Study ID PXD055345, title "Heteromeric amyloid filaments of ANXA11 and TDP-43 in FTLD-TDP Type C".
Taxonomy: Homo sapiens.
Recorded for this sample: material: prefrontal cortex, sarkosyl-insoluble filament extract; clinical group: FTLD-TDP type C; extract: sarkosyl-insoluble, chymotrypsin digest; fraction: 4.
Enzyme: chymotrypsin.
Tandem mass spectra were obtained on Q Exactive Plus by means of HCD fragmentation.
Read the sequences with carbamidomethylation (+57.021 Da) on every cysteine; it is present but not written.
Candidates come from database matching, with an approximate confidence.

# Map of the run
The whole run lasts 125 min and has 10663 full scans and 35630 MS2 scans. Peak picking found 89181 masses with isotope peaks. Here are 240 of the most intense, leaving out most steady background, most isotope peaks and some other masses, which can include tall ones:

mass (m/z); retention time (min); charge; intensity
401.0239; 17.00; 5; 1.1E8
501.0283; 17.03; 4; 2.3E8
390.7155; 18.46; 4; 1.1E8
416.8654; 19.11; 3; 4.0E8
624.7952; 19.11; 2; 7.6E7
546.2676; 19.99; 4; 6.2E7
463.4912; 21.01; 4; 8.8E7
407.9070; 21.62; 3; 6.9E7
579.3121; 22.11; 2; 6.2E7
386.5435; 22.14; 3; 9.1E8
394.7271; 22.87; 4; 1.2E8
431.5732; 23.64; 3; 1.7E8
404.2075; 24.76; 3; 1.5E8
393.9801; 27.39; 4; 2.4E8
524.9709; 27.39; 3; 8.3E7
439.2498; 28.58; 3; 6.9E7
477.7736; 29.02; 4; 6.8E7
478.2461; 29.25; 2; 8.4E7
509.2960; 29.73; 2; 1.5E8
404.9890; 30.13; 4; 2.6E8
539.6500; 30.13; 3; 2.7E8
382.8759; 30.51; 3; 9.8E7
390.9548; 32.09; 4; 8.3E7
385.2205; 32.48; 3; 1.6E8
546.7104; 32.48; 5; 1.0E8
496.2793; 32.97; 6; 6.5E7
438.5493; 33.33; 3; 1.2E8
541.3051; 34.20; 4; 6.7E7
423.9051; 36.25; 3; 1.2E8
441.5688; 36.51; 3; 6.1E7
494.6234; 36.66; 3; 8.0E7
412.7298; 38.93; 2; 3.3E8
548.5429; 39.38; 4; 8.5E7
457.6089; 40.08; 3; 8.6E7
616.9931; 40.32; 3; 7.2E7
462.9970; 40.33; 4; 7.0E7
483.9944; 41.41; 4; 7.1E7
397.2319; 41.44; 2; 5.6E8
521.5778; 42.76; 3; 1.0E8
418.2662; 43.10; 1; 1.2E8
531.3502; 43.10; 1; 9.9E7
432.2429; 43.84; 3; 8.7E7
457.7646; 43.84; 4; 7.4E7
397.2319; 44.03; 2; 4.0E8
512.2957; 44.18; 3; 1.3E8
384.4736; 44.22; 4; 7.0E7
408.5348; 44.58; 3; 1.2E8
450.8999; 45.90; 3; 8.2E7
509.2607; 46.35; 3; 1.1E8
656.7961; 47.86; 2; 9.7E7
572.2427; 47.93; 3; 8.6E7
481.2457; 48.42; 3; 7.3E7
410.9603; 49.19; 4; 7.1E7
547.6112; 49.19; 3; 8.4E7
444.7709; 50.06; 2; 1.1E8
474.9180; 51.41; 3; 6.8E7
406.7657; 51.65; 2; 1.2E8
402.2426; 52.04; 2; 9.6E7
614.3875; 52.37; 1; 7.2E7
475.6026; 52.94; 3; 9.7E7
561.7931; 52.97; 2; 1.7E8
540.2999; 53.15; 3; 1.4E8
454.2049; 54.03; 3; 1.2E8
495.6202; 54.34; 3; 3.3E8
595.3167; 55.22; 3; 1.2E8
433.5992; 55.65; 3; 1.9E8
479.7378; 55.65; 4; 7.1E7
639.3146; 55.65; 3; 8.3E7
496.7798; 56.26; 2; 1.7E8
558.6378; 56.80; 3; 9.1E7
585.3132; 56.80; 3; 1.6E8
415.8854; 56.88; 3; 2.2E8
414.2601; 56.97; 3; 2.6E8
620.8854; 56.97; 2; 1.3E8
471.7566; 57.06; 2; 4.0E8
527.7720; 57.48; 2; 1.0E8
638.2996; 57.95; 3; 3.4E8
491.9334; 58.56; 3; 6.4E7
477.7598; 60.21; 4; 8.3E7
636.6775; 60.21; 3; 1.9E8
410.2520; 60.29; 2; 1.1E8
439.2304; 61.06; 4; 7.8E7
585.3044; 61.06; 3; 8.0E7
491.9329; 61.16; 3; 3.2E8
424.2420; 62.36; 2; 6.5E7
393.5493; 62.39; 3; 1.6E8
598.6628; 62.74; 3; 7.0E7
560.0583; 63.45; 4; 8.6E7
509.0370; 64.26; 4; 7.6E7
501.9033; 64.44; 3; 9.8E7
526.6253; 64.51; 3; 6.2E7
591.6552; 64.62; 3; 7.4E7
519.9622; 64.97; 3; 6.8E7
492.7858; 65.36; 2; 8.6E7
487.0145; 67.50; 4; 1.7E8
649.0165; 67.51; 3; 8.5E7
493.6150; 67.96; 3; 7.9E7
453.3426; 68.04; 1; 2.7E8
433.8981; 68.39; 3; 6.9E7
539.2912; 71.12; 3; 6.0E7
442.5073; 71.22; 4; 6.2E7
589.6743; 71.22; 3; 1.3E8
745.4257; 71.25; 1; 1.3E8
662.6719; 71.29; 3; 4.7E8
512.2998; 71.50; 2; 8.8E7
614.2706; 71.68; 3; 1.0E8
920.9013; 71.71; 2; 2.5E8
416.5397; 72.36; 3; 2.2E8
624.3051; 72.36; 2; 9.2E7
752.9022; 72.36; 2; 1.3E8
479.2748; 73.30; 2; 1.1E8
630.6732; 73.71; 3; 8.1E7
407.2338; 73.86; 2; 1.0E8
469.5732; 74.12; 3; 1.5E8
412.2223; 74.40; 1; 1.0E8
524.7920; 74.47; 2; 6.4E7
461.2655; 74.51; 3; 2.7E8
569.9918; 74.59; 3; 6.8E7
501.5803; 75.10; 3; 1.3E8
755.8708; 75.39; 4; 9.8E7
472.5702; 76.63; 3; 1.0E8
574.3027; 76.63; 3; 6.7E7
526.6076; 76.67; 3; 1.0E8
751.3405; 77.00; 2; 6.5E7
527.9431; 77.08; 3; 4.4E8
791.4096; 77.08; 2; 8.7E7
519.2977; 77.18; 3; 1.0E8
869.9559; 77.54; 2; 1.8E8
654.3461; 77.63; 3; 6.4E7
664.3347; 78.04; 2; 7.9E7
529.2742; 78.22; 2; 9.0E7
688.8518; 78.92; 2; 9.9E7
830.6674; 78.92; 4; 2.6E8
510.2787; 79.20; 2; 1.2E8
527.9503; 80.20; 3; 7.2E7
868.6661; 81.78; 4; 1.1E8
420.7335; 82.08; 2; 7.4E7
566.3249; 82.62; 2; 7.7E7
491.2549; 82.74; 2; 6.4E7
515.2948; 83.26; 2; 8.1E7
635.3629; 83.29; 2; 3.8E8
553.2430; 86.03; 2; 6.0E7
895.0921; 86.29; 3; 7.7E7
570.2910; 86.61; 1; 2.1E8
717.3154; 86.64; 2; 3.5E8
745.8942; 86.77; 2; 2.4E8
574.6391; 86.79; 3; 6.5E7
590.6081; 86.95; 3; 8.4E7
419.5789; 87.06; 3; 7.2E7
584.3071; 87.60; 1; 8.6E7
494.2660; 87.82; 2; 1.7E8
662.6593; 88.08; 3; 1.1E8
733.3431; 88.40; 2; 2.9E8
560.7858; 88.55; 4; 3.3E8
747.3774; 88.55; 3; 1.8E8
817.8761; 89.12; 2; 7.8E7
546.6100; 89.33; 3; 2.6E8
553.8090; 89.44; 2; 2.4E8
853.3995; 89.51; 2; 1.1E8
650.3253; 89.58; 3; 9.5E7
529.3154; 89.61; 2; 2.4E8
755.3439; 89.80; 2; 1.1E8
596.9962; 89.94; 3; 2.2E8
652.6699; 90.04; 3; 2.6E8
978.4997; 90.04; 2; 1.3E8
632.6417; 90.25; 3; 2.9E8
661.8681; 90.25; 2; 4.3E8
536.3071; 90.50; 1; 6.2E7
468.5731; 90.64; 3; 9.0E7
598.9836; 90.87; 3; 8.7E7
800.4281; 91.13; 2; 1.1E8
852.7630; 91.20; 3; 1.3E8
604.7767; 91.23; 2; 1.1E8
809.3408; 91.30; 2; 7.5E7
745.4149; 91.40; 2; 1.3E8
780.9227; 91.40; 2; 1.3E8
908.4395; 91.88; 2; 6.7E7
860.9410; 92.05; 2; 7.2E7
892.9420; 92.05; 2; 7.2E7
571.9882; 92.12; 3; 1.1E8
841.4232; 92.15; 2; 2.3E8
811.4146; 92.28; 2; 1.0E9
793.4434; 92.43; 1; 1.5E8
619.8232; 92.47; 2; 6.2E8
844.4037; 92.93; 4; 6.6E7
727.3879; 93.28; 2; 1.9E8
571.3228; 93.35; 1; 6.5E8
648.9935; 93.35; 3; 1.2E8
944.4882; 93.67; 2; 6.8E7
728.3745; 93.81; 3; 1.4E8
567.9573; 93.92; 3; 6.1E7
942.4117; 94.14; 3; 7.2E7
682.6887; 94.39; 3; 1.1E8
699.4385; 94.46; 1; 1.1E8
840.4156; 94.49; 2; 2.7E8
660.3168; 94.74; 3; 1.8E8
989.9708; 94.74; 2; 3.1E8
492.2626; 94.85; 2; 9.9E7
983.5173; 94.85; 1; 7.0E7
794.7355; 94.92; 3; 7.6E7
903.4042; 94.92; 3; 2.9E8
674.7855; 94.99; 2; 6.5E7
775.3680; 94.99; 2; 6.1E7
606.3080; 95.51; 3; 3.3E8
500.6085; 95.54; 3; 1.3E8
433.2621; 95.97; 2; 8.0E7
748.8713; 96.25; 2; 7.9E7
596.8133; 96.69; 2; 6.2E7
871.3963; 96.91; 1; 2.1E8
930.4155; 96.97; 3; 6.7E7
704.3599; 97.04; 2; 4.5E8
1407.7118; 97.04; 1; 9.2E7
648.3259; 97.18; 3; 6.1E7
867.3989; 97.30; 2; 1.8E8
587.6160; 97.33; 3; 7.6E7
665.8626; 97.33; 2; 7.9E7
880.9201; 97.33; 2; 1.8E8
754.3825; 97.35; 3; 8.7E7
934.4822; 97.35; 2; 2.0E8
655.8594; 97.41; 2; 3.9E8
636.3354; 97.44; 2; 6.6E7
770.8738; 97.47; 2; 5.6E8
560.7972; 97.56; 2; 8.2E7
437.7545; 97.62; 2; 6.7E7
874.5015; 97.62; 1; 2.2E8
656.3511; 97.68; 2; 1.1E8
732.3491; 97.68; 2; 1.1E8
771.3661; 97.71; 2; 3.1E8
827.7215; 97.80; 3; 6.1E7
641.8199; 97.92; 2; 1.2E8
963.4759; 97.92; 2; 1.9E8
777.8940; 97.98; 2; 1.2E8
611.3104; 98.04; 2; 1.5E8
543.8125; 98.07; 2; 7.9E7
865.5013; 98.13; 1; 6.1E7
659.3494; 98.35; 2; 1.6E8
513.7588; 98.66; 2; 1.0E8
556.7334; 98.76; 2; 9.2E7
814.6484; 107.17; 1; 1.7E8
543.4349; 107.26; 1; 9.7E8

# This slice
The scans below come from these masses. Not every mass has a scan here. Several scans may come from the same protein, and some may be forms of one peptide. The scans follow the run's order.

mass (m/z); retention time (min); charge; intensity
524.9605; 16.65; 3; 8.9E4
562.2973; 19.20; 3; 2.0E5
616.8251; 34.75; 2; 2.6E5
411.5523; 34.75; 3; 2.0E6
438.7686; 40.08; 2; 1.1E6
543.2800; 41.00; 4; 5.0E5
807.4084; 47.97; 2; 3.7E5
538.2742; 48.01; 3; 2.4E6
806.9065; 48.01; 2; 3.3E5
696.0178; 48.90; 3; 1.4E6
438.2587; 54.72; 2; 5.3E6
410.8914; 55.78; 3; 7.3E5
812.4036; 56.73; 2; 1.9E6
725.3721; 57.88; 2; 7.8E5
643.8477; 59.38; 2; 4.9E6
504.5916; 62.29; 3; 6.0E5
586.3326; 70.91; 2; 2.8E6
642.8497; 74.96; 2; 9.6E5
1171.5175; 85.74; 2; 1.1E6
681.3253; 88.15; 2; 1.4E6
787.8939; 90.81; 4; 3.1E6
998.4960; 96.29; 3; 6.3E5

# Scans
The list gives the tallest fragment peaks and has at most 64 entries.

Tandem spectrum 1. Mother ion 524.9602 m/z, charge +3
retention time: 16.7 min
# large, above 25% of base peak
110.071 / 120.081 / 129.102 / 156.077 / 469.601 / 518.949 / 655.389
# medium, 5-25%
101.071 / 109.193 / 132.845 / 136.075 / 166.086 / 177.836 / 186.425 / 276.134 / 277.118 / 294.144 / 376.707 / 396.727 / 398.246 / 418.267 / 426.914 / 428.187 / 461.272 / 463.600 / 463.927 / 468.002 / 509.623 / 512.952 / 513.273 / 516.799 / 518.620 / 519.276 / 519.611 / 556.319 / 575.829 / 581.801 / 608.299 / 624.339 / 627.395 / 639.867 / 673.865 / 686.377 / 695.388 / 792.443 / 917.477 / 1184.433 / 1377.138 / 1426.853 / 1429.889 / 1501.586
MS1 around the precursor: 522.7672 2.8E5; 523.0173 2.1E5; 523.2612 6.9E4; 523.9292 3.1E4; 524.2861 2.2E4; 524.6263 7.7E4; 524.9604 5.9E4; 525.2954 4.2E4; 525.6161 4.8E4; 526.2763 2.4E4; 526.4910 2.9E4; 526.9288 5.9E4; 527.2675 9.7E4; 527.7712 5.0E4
Sequences that fit:
  RQISAVHKETKQF via the M+1 peak (prob. 99%)
Explained peaks: {"101.07": "imm Q", "110.07": "imm H", "120.08": "imm F", "166.09": "y1", "276.13": "y2-18", "277.12": "y2-17", "294.14": "y2", "396.73": "b7^2+", "518.62": "prec-18^3+", "518.95": "prec-17^3+", "556.32": "b5", "627.40": "a6", "639.87": "b11^2+", "655.39": "b6", "695.39": "b12-17^2+", "792.44": "b7", "917.48": "y7"}

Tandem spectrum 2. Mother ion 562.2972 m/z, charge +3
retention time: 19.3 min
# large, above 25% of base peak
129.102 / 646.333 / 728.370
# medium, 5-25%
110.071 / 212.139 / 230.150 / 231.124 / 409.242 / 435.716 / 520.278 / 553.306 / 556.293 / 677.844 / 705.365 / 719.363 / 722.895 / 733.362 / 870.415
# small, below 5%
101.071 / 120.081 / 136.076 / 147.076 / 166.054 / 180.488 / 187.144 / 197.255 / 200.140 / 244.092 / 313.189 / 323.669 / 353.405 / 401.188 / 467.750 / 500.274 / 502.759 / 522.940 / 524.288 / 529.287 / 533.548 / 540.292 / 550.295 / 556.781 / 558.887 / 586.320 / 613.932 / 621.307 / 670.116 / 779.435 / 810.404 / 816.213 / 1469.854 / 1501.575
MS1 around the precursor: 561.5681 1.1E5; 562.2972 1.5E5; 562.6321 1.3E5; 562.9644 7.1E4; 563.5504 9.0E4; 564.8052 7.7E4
Sequences that fit:
  TKTLENKHSPSTRW (prob. 99%)
Explained peaks: {"110.07": "imm H", "212.14": "b2-18", "230.15": "b2", "244.09": "int(EN)", "313.19": "b3-18", "323.67": "y5^2+", "435.72": "y7^2+", "467.75": "b8-18^2+", "520.28": "b9^2+", "556.29": "prec-18^3+", "556.78": "y9^2+", "621.31": "y10^2+", "646.33": "y5", "677.84": "y11^2+", "719.36": "y12-18^2+", "728.37": "y12^2+", "733.36": "y6", "870.42": "y7"}

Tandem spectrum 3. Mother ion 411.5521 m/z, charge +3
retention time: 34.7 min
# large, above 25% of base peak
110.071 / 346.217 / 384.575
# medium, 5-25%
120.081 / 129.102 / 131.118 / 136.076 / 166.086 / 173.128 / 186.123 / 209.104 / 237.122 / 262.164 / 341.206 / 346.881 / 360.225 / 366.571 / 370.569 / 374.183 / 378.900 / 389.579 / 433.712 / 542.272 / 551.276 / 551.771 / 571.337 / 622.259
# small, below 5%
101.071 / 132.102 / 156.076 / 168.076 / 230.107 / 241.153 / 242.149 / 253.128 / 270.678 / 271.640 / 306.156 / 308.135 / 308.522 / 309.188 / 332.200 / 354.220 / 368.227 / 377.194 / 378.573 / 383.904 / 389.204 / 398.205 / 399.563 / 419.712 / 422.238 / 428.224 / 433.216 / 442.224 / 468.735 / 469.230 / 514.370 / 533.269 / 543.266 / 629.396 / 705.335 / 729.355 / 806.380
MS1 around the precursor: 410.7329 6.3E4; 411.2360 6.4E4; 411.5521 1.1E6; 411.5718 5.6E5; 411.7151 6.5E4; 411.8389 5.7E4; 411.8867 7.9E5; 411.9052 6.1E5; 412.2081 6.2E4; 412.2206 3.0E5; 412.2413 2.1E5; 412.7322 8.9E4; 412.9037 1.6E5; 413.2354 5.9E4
Sequences that fit:
  IQGKTYPAHAF (prob. 99%)
Explained peaks: {"101.07": "imm Q", "110.07": "imm H", "120.08": "imm F", "136.08": "imm Y", "166.09": "y1", "237.12": "y2", "242.15": "b2", "271.64": "y5^2+", "306.16": "int(PAH)", "374.18": "y3", "377.19": "int(PAHA)", "542.27": "y5", "551.28": "y10-18^2+", "551.77": "y10-17^2+", "705.34": "y6", "806.38": "y7"}

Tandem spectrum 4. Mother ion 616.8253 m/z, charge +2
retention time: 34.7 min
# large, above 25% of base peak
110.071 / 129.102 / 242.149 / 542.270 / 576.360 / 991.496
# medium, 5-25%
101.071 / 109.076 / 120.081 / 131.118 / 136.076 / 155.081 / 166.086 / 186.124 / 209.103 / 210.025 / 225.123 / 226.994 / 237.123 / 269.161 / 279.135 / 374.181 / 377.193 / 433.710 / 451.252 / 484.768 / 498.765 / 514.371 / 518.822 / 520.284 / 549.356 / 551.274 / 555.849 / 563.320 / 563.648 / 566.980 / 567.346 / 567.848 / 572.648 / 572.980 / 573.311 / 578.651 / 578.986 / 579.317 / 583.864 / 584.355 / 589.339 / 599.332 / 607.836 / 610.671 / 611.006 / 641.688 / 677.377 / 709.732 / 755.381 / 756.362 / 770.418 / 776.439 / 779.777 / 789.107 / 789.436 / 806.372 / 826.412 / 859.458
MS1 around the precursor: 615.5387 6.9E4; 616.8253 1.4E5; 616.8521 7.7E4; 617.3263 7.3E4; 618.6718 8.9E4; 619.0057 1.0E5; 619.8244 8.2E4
The same neutral mass as scan 3, in a different charge state and at about the same time. The peaks in common include that scan's b2, y1, y2, y3 and y5.
Sequences that fit:
  IQGKTYPAHAF (prob. 99%)
Explained peaks: {"101.07": "imm Q", "110.07": "imm H", "120.08": "imm F", "136.08": "imm Y", "166.09": "y1", "225.12": "b2-17", "237.12": "y2", "242.15": "b2", "374.18": "y3", "377.19": "int(PAHA)", "498.77": "b9^2+", "542.27": "y5", "551.27": "y10-18^2+", "770.42": "b7-18", "859.46": "b8", "991.50": "y9"}

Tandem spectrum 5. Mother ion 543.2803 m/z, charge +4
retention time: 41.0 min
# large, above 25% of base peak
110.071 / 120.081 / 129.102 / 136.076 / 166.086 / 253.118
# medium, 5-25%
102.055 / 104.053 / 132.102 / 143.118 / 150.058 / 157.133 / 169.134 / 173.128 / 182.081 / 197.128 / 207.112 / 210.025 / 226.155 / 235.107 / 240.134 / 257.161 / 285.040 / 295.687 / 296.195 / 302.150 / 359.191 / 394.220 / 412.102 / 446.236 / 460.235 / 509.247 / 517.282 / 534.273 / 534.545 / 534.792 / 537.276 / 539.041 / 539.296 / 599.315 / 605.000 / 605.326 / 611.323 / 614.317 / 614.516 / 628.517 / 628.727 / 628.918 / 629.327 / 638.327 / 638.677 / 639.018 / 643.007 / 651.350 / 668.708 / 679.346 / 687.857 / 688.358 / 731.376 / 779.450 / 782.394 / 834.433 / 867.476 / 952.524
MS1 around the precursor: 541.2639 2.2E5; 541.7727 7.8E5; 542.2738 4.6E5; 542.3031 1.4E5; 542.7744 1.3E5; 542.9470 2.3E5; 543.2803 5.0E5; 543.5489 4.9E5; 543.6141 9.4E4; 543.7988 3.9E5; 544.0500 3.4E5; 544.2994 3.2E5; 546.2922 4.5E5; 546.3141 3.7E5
Sequences that fit: unassigned

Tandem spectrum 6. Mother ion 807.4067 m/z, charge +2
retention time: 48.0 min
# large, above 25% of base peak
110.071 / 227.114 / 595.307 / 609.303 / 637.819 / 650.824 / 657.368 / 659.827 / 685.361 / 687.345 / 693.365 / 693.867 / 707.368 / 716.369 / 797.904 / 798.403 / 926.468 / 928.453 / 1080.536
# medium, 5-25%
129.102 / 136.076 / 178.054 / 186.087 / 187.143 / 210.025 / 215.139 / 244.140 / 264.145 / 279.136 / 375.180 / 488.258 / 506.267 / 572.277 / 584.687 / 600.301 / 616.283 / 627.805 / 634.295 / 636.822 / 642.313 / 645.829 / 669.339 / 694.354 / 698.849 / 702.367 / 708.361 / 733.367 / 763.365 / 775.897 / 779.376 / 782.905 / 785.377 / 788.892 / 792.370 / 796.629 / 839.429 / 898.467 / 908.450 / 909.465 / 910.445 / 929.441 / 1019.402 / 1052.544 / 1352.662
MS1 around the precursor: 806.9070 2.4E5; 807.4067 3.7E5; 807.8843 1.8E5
Sequences that fit:
  SRPGSSIPGSPGHTIY via the M+1 peak (prob. 99%)
Explained peaks: {"110.07": "imm H", "136.08": "imm Y", "187.14": "int(TI-28)", "215.14": "int(TI)", "227.11": "b2-17", "244.14": "b2", "506.27": "int(PGHTI)", "572.28": "b6", "600.30": "b13-18^2+", "609.30": "b13^2+", "627.81": "y13-18^2+", "650.82": "b14-18^2+", "657.37": "a7", "659.83": "b14^2+", "669.34": "y6-18", "685.36": "b7", "687.35": "y6", "707.37": "b15-18^2+", "716.37": "b15^2+", "797.90": "prec-18^2+", "798.40": "prec-18^2+ M+1", "839.43": "b9", "898.47": "a10", "908.45": "b10-18", "910.45": "y9-18", "926.47": "b10", "928.45": "y9", "1052.54": "a12", "1080.54": "b12"}

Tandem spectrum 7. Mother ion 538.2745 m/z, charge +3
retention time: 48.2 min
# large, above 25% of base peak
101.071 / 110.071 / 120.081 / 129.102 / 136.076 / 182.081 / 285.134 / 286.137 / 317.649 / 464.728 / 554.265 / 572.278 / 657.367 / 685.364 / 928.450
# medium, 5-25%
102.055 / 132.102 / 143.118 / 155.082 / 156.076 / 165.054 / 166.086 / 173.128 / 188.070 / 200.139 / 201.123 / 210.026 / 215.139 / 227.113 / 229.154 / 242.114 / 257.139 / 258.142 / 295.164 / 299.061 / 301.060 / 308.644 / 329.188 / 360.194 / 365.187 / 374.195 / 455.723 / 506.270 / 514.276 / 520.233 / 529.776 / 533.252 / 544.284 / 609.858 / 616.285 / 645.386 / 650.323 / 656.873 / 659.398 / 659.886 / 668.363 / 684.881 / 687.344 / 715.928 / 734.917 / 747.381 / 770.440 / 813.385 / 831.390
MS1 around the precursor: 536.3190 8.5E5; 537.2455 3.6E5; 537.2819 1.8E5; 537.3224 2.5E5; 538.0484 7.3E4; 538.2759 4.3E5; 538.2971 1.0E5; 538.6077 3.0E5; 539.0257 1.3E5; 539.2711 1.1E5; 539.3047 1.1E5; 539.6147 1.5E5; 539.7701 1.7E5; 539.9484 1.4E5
Sequences that fit:
  SRPGSSIPGSPGHTIY (prob. 90%)
Explained peaks: {"110.07": "imm H", "136.08": "imm Y", "182.08": "y1", "227.11": "b2-17", "242.11": "int(PGS)", "295.16": "y2", "455.72": "y9-18^2+", "464.73": "y9^2+", "506.27": "int(PGHTI)", "544.28": "a6", "554.27": "b6-18", "572.28": "b6", "657.37": "a7", "685.36": "b7", "687.34": "y6", "813.39": "y8-18", "831.39": "y8", "928.45": "y9"}

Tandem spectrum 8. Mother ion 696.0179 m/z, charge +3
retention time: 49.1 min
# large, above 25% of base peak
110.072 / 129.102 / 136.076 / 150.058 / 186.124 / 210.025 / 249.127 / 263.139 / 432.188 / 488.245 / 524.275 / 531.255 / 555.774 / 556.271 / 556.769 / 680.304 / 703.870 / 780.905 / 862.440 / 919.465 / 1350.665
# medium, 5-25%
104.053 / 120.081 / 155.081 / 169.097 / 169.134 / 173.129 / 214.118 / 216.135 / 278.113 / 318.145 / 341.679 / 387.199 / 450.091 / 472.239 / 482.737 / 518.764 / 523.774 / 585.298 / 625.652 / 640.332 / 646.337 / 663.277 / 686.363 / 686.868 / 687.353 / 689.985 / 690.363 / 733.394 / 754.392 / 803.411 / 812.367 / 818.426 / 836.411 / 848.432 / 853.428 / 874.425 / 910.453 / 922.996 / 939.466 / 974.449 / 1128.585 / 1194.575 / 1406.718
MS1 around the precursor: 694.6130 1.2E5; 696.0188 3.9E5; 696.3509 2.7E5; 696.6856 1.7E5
Sequences that fit:
  GNSKTPPPGQAGKSVPGYNVM (prob. 99%)
Explained peaks: {"104.05": "imm M", "136.08": "imm Y", "150.06": "y1", "249.13": "y2", "318.15": "int(PGY)", "341.68": "b7^2+", "387.20": "b4", "432.19": "int(PGYN)", "482.74": "b10^2+", "488.25": "b5", "531.26": "int(PGYNV)", "585.30": "b6", "663.28": "y6-17", "680.30": "y6", "703.87": "b15^2+", "780.91": "b17^2+", "818.43": "b9-18", "836.41": "b9", "853.43": "b18-18^2+", "862.44": "b18^2+", "910.45": "b19-18^2+", "919.47": "b19^2+", "1406.72": "b15"}

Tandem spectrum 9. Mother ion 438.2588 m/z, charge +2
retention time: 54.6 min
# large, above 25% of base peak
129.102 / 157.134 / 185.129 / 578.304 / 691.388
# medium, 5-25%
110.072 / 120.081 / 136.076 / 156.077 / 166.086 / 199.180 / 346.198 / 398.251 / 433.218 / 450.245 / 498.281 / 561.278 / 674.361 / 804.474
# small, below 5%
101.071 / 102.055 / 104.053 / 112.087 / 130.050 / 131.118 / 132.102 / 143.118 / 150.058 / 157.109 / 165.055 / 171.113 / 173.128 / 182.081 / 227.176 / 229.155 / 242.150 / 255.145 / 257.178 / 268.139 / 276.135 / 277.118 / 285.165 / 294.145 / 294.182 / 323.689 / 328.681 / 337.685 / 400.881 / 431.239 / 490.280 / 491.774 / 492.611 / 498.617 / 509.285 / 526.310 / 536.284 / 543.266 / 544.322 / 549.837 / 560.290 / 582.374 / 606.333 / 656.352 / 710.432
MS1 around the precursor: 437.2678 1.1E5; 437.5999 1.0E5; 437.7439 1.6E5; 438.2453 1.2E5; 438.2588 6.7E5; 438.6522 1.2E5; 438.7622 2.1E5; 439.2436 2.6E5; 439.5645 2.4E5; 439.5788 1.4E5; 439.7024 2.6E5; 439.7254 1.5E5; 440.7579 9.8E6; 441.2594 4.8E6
Sequences that fit:
  ALLQRQF (prob. 99%)
Explained peaks: {"101.07": "imm Q", "112.09": "imm R-17", "120.08": "imm F", "157.13": "a2", "166.09": "y1", "185.13": "b2", "199.18": "int(LL-28)", "227.18": "int(LL)", "242.15": "int(LQ)", "276.14": "y2-18", "277.12": "y2-17", "285.17": "int(QR)", "294.15": "y2", "337.69": "y5-17^2+", "346.20": "y5^2+", "398.25": "int(LQR)", "433.22": "y3-17", "450.25": "y3", "526.31": "int(LQRQ)", "560.29": "y4-18", "561.28": "y4-17", "578.30": "y4", "582.37": "b5", "674.36": "y5-17", "691.39": "y5", "710.43": "b6", "804.47": "y6"}

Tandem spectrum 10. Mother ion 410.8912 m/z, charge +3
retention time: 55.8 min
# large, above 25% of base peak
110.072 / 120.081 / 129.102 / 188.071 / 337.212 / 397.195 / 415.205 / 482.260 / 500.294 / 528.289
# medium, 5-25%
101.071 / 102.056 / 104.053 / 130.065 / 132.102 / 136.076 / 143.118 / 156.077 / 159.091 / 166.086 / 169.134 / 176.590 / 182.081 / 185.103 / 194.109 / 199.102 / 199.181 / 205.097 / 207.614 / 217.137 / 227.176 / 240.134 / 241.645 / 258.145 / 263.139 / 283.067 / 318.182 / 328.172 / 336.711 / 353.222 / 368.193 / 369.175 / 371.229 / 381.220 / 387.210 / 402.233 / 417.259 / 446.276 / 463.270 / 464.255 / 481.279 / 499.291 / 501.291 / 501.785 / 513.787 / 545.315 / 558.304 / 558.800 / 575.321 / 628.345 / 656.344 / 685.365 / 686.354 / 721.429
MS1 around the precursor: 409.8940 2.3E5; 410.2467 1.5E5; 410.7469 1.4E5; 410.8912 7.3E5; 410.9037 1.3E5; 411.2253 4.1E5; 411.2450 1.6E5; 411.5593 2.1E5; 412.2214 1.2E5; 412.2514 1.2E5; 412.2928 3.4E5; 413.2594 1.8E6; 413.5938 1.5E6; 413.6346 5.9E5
Sequences that fit:
  RNGSLQEKLW (prob. 99%)
Explained peaks: {"101.07": "imm Q", "102.06": "imm E", "156.08": "b3-17^2+", "159.09": "imm W", "199.10": "b4-18^2+", "205.10": "y1", "240.13": "int(GSL-18)", "258.15": "int(GSL)", "318.18": "y2", "328.17": "b3", "371.23": "int(EKL)", "387.21": "a4", "397.20": "b4-18", "415.21": "b4", "446.28": "y3", "499.29": "int(LQEK)", "500.29": "a5", "513.79": "b9^2+", "528.29": "b5", "575.32": "y4", "656.34": "b6", "685.37": "y5-18", "686.35": "y5-17"}

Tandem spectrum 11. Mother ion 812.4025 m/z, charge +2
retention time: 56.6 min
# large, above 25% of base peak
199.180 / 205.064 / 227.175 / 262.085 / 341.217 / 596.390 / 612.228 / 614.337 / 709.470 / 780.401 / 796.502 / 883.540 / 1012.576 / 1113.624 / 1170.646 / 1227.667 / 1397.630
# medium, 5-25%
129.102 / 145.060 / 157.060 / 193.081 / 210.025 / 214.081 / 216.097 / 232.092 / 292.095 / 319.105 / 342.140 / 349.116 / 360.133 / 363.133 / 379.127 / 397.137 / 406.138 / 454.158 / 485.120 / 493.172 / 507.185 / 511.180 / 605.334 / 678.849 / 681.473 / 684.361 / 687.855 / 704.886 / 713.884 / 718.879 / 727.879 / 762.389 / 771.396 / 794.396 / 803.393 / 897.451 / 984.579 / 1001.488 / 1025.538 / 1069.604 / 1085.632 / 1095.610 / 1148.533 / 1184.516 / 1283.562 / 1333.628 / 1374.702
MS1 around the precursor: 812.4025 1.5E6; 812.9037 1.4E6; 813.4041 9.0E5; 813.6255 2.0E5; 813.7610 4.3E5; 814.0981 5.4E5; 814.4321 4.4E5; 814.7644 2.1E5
Sequences that fit:
  LINVRLSSETGGM[Oxidation]GSS (prob. 99%)
Explained peaks: {"145.06": "int(GS)", "193.08": "y2", "199.18": "a2", "205.06": "int(GM[Oxidation])", "216.10": "int(TGG)", "227.18": "b2", "232.09": "y3-18", "262.09": "int(GGM[Oxidation])", "292.10": "int(M[Oxidation]GS)", "319.11": "int(GGM[Oxidation]G)", "341.22": "b3", "349.12": "int(GM[Oxidation]GS)", "363.13": "int(TGGM[Oxidation])", "379.13": "y4-18", "397.14": "y4", "454.16": "y5", "493.17": "y6-18", "511.18": "y6", "596.39": "b5", "605.33": "b12-18^2+", "612.23": "y7", "614.34": "b12^2+", "678.85": "b13-18^2+", "681.47": "a6", "687.86": "b13^2+", "709.47": "b6", "780.40": "prec-64^2+", "796.50": "b7", "803.39": "prec-18^2+", "883.54": "b8", "984.58": "a9", "1012.58": "b9", "1085.63": "a10", "1095.61": "b10-18", "1113.62": "b10", "1170.65": "b11", "1184.52": "y12", "1227.67": "b12", "1333.63": "y14-64", "1374.70": "b13", "1397.63": "y14"}

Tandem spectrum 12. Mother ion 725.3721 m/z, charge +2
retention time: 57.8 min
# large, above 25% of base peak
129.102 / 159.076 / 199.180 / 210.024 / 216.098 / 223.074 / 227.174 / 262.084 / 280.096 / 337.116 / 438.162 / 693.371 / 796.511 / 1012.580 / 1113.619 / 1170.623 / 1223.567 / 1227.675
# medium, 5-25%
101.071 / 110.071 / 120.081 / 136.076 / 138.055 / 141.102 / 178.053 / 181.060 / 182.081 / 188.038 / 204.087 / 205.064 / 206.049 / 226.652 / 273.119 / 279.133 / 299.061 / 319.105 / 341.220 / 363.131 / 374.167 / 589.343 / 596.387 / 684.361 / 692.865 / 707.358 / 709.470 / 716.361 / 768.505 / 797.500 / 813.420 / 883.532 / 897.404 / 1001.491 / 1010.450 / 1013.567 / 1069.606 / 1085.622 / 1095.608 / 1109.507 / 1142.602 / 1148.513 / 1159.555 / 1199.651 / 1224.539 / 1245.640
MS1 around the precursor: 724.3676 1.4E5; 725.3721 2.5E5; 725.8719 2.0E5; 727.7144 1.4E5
Compared with scan 11, this peptide measures about 174.06 Da lighter. The peaks in common include that scan's b3, b5, b6, b7, b8, b9, b10 and b12. Shifted by that mass: scan 11's y4 to 223.07 (y2 here), y5 to 280.10 (y3 here), y6 to 337.12 (y4 here), y7 to 438.16 (y5 here), y12 to 1010.45 (y10 here).
Sequences that fit:
  LINVRLSSETGGM[Oxidation]G (prob. 99%)
Explained peaks: {"159.08": "y2-64", "199.18": "a2", "205.06": "y2-18", "216.10": "y3-64", "223.07": "y2", "227.17": "b2", "262.08": "y3-18", "273.12": "y4-64", "280.10": "y3", "319.11": "y4-18", "337.12": "y4", "341.22": "b3", "363.13": "int(TGGM[Oxidation])", "374.17": "y5-64", "438.16": "y5", "596.39": "b5", "693.37": "prec-64^2+", "709.47": "b6", "716.36": "prec-18^2+", "768.51": "a7", "796.51": "b7", "883.53": "b8", "1010.45": "y10", "1012.58": "b9", "1085.62": "a10", "1095.61": "b10-18", "1109.51": "y11", "1113.62": "b10", "1223.57": "y12", "1227.68": "b12"}

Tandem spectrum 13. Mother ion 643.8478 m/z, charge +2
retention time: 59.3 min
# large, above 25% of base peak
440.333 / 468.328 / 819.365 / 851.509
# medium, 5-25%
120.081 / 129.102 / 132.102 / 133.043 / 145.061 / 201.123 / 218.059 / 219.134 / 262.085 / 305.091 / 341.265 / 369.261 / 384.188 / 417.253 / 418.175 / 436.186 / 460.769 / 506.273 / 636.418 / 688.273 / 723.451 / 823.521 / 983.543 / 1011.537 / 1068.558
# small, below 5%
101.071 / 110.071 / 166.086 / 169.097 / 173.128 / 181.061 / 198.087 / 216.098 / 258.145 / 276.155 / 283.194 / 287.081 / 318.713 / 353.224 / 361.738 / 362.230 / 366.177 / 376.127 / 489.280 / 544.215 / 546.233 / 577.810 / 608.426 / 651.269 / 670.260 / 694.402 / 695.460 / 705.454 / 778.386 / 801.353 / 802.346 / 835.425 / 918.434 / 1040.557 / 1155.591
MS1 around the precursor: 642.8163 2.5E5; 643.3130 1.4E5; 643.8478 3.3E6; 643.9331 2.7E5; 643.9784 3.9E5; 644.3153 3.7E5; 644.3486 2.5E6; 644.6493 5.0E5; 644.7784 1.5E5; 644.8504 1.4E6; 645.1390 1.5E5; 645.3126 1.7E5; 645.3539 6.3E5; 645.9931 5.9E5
Sequences that fit:
  RLVVPASQCGSL (prob. 99%)
Explained peaks: {"101.07": "imm Q", "132.10": "y1", "133.04": "imm C(cam)", "145.06": "int(GS)", "169.10": "int(PA)", "198.09": "int(SQ-18)", "201.12": "y2-18", "216.10": "int(SQ)", "218.06": "int(CG)", "219.13": "y2", "258.15": "y3-18", "276.16": "y3", "287.08": "int(CGS-18)", "305.09": "int(CGS)", "318.71": "b6^2+", "341.27": "a3", "353.22": "b7-18^2+", "362.23": "b7^2+", "369.26": "b3", "376.13": "int(SQC)", "384.19": "int(PASQ)", "417.25": "b8-18^2+", "418.18": "y4-18", "436.19": "y4", "440.33": "a4", "468.33": "b4", "506.27": "b9^2+", "544.22": "int(PASQC)", "546.23": "y5-18", "608.43": "a6", "636.42": "b6", "651.27": "y6", "695.46": "a7", "723.45": "b7", "801.35": "y8-18", "802.35": "y8-17", "819.37": "y8", "851.51": "b8", "918.43": "y9", "983.54": "a9", "1011.54": "b9", "1068.56": "b10", "1155.59": "b11"}

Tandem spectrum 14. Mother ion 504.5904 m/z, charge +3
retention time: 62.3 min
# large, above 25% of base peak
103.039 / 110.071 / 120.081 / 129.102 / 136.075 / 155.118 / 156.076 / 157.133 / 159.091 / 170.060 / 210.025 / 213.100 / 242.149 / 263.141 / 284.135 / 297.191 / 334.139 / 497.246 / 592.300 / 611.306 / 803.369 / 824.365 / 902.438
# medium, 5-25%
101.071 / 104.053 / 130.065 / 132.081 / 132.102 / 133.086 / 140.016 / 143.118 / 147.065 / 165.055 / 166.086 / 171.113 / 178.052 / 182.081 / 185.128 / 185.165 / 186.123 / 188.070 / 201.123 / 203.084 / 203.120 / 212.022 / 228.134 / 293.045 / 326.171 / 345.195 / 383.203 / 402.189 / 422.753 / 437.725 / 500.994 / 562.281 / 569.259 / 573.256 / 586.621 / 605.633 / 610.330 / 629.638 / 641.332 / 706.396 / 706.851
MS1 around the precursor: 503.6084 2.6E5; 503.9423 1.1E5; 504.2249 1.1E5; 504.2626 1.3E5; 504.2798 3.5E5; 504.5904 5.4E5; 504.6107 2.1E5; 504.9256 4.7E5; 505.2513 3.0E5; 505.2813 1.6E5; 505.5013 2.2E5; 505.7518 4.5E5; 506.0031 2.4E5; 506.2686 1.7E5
Sequences that fit:
  VMSRVDDVINVAGH (prob. 99%)
Explained peaks: {"104.05": "imm M", "110.07": "imm H", "156.08": "y1", "203.12": "a2", "213.10": "y2", "228.13": "int(VAG)", "284.14": "y3", "383.20": "y4", "402.19": "b7^2+", "497.25": "y5", "610.33": "y6", "641.33": "y12^2+", "706.85": "y13^2+", "803.37": "b7", "902.44": "b8"}

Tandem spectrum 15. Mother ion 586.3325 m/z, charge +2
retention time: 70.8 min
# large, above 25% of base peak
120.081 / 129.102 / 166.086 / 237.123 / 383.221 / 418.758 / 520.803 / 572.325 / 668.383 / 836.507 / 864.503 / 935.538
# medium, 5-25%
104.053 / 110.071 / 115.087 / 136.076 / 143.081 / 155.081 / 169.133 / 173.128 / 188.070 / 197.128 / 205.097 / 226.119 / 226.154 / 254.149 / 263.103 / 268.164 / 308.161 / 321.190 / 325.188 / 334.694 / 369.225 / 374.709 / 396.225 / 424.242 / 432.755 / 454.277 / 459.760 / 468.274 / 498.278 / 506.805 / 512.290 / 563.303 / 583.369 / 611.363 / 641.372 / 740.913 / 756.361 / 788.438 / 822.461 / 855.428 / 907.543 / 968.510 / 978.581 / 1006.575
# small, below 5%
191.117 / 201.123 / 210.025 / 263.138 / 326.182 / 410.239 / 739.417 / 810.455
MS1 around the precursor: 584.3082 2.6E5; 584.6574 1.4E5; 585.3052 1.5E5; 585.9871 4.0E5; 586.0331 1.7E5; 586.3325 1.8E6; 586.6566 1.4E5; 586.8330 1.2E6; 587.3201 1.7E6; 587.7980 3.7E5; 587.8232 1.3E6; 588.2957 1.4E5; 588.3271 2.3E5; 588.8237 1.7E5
Sequences that fit:
  VRQNIGPVAAF (prob. 99%)
Explained peaks: {"115.09": "int(AA-28)", "120.08": "imm F", "143.08": "int(AA)", "155.08": "int(GP)", "166.09": "y1", "169.13": "int(PV-28)", "197.13": "int(PV)", "237.12": "y2", "254.15": "int(GPV)", "268.16": "int(IGP)", "308.16": "y3", "325.19": "int(GPVA)", "326.18": "b6-17^2+", "334.69": "b6^2+", "374.71": "b7-17^2+", "383.22": "b7^2+", "424.24": "b8-17^2+", "432.76": "b8^2+", "459.76": "b9-17^2+", "468.27": "b9^2+", "498.28": "b4", "512.29": "int(RQNI)", "583.37": "a5", "611.36": "b5", "668.38": "b6", "788.44": "y8", "836.51": "a8", "864.50": "b8", "907.54": "a9", "935.54": "b9", "978.58": "a10", "1006.58": "b10"}

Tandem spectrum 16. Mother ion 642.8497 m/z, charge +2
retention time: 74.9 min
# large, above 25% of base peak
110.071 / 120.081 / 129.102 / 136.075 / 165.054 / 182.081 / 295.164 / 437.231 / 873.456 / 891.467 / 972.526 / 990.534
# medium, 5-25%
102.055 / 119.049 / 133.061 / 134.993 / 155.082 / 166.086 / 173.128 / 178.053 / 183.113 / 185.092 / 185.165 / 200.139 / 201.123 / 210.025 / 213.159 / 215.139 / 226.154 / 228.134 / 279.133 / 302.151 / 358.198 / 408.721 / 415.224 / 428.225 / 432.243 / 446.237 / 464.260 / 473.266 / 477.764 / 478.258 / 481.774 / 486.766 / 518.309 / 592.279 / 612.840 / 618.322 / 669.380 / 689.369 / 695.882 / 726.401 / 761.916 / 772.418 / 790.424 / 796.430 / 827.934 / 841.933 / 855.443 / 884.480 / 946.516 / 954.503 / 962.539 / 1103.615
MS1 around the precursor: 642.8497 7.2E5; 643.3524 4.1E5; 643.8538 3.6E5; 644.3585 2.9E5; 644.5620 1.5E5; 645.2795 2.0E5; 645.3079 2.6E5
Sequences that fit:
  GPLLHGNTTVLY (prob. 99%)
Explained peaks: {"110.07": "imm H", "136.08": "imm Y", "155.08": "b2", "173.13": "int(TV-28)", "182.08": "y1", "183.11": "int(TV-18)", "185.17": "int(VL-28)", "201.12": "int(TV)", "213.16": "int(VL)", "295.16": "y2", "437.23": "b9-18^2+", "446.24": "b9^2+", "486.77": "b10-18^2+", "518.31": "b5", "689.37": "b7", "772.42": "b8-18", "790.42": "b8", "873.46": "b9-18", "891.47": "b9", "962.54": "a10", "972.53": "b10-18", "990.53": "b10", "1103.62": "b11"}

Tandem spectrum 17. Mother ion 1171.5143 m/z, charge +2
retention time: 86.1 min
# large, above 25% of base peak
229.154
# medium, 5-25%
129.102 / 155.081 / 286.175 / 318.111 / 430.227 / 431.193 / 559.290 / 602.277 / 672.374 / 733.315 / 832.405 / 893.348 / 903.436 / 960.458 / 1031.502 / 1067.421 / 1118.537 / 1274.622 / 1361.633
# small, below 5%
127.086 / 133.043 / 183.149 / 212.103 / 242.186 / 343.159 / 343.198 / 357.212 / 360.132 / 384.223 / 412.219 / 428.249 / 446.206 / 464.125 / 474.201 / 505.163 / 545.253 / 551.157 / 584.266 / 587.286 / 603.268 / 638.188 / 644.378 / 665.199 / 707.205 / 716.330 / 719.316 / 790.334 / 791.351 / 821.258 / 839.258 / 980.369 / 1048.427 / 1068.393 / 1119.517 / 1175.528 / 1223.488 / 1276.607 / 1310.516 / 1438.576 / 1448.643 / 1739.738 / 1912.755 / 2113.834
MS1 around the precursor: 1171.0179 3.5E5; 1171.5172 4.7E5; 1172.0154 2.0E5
Sequences that fit:
  ITDVMICAGASGVSSCMGDSGGPL (prob. 99%)
Explained peaks: {"127.09": "int(GP-28)", "133.04": "imm C(cam)", "155.08": "int(GP)", "212.10": "int(GGP)", "229.15": "y2", "286.18": "y3", "343.20": "y4", "360.13": "int(CAGA)", "412.22": "y5-18", "430.23": "y5", "464.13": "int(CMGD)", "545.25": "y6", "584.27": "y7-18", "602.28": "y7", "733.32": "y8", "893.35": "y9", "980.37": "y10", "1067.42": "y11", "1119.52": "b11", "1223.49": "y13", "1310.52": "y14", "1438.58": "y16", "1912.76": "b19", "2113.83": "b22"}

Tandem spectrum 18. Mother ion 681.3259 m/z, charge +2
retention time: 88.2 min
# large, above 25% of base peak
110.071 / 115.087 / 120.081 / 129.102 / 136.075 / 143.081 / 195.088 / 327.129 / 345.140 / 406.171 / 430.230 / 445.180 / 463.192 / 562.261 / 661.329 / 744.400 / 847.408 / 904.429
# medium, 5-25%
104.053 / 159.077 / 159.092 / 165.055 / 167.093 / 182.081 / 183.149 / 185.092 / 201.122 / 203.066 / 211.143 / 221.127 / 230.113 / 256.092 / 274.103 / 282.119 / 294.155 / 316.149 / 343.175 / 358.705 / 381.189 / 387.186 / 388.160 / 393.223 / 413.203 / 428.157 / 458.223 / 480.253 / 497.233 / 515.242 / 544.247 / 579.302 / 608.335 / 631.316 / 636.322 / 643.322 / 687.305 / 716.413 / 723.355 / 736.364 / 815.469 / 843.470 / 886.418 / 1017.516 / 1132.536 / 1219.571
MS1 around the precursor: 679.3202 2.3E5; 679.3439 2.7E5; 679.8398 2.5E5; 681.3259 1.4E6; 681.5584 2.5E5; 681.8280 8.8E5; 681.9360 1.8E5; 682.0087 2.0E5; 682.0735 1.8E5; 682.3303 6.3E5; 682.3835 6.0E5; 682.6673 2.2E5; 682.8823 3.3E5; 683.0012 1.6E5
Sequences that fit:
  AASDLGWVVGHSY (prob. 99%)
Explained peaks: {"110.07": "imm H", "115.09": "a2", "136.08": "imm Y", "143.08": "b2", "159.08": "int(AS)", "159.09": "imm W", "167.09": "int(GH-28)", "182.08": "y1", "195.09": "int(GH)", "203.07": "int(SD)", "230.11": "b3", "256.09": "int(ASD-18)", "274.10": "int(ASD)", "282.12": "int(GHS)", "294.16": "int(VGH)", "316.15": "int(SDL)", "327.13": "b4-18", "343.18": "int(GWV)", "345.14": "b4", "381.19": "int(VGHS)", "387.19": "int(ASDL)", "388.16": "y3-18", "393.22": "int(VVGH)", "406.17": "y3", "430.23": "a5", "445.18": "y4-18", "458.22": "b5", "463.19": "y4", "497.23": "b6-18", "515.24": "b6", "544.25": "y5-18", "562.26": "y5", "643.32": "y6-18", "661.33": "y6", "847.41": "y7", "886.42": "y8-18", "904.43": "y8", "1017.52": "y9", "1132.54": "y10", "1219.57": "y11"}

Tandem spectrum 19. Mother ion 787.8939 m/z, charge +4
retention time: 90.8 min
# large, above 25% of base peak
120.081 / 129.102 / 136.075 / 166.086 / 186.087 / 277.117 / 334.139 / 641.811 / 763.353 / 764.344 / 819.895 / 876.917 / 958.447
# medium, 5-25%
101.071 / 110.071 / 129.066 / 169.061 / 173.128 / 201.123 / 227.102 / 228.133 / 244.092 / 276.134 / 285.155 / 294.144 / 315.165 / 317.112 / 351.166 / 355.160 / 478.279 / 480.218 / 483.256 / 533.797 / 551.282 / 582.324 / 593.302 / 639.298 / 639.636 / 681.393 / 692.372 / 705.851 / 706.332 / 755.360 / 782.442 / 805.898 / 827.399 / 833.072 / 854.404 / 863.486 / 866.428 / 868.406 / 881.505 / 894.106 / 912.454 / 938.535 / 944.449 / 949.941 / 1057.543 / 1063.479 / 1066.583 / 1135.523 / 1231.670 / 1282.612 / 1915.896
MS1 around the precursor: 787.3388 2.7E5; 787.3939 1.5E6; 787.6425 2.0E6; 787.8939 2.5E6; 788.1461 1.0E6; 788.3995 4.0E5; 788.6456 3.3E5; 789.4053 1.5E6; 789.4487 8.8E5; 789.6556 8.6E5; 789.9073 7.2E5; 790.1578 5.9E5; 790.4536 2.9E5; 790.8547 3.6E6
Sequences that fit:
  AGDVHIVRGDFDENLNYPEQKVVTVGQF via the M+2 peak (prob. 99%)
Explained peaks: {"101.07": "a2", "110.07": "imm H", "120.08": "imm F", "129.07": "b2", "136.08": "imm Y", "166.09": "y1", "173.13": "int(VT-28)", "186.09": "int(GQ)", "201.12": "int(VT)", "227.10": "int(PE)", "228.13": "int(NL)", "244.09": "b3", "276.13": "y2-18", "277.12": "y2-17", "285.16": "int(VGQ)", "294.14": "y2", "334.14": "y3-17", "351.17": "y3", "355.16": "int(PEQ)", "480.22": "b5", "483.26": "int(PEQK)", "551.28": "y5", "582.32": "int(PEQKV)", "593.30": "b6", "639.30": "b17^3+", "639.64": "b17^3+ M+1", "641.81": "b12^2+", "681.39": "int(PEQKVV)", "692.37": "b7", "706.33": "b13^2+", "763.35": "b14^2+", "819.90": "b15^2+", "833.07": "b22^3+", "868.41": "b16-17^2+", "876.92": "b16^2+", "949.94": "b17-17^2+", "958.45": "b17^2+", "1135.52": "b20^2+", "1231.67": "y11", "1282.61": "b12", "1915.90": "b17"}

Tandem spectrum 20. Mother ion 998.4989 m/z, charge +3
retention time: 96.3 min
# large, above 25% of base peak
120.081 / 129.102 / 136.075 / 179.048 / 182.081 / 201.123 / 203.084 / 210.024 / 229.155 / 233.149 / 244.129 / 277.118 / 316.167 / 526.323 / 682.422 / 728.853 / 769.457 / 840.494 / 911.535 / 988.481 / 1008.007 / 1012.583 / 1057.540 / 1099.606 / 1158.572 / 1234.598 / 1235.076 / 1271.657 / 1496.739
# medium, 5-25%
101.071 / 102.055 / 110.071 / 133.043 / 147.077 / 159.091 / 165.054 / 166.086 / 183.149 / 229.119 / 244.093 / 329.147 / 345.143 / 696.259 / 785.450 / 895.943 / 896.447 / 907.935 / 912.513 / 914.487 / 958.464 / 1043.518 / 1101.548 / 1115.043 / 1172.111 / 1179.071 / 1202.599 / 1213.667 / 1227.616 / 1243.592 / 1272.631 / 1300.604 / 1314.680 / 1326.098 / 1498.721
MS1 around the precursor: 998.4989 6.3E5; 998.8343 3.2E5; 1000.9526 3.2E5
Sequences that fit:
  AMIIDKLEEDISSSM[Oxidation]TNSTAASRPPVTL (prob. 99%)
Explained peaks: {"102.06": "imm E", "203.08": "b2", "233.15": "y2", "244.13": "int(TAA)", "316.17": "b3", "526.32": "y5", "682.42": "y6", "769.46": "y7", "785.45": "b7", "840.49": "y8", "911.54": "y9", "914.49": "b8", "1012.58": "y10", "1099.61": "y11", "1158.57": "b10", "1213.67": "y12", "1234.60": "b23^2+", "1271.66": "b11", "1314.68": "y13"}

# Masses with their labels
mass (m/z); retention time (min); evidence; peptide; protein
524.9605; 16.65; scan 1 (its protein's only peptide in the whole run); RQISAVHKETKQF via the M+1 peak; CCDC93 (rests on one peptide)
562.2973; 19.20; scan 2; TKTLENKHSPSTRW; ACSS3
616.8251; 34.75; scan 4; IQGKTYPAHAF; PXMP4
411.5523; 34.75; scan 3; IQGKTYPAHAF; PXMP4
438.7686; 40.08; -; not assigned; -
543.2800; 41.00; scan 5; not assigned; -
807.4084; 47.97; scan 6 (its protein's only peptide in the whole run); SRPGSSIPGSPGHTIY via the M+1 peak; ABLIM1 (rests on one peptide)
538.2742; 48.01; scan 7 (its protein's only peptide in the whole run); SRPGSSIPGSPGHTIY; ABLIM1 (rests on one peptide)
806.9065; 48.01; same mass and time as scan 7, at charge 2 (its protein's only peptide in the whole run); SRPGSSIPGSPGHTIY; ABLIM1 (rests on one peptide)
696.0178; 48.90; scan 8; GNSKTPPPGQAGKSVPGYNVM; ACSS3
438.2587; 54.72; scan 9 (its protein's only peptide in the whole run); ALLQRQF; VPS29 (rests on one peptide)
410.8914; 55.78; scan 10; RNGSLQEKLW; PXMP4
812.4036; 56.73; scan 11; LINVRLSSETGGM[Oxidation]GSS; PCBP2
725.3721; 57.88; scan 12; LINVRLSSETGGM[Oxidation]G; PCBP2
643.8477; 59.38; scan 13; RLVVPASQCGSL; PCBP2 (or a close relative)
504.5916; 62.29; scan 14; VMSRVDDVINVAGH; ACSS3
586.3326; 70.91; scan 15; VRQNIGPVAAF; ACSS3
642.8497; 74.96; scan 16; GPLLHGNTTVLY; ACSS3
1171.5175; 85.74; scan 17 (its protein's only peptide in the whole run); ITDVMICAGASGVSSCMGDSGGPL; CTRB2 (or a close relative) (rests on one peptide)
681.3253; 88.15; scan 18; AASDLGWVVGHSY; ACSS3
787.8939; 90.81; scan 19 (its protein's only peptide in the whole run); AGDVHIVRGDFDENLNYPEQKVVTVGQF via the M+2 peak; VPS29 (rests on one peptide)
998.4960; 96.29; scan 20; AMIIDKLEEDISSSM[Oxidation]TNSTAASRPPVTL; PCBP2

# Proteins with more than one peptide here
- Scans 2, 8, 14, 15, 16 and 18: 6 peptides of Acyl-CoA synthetase short-chain family member 3, mitochondrial (ACSS3, Q9H6R3). These scans cover residues 91-104, 338-350, 354-365, 465-485, 551-564 and 623-633 of its 686 residues.
- Scans 3, 4 and 10: 2 peptides of Peroxisomal membrane protein 4 (PXMP4, Q9Y6I8). These scans cover residues 56-65 and 95-105 of its 212 residues.
- Scans 9 and 19: 2 peptides of Vacuolar protein sorting-associated protein 29 (VPS29, Q9UBQ0). These scans cover residues 53-80 and 100-106 of its 182 residues.
- Scans 11, 12, 13 and 20: 4 peptides of Poly(rC)-binding protein 2 (PCBP2, Q15366). These scans cover residues 73-112 and 350-365 of its 365 residues. 1 of the peptides could also come from a close relative.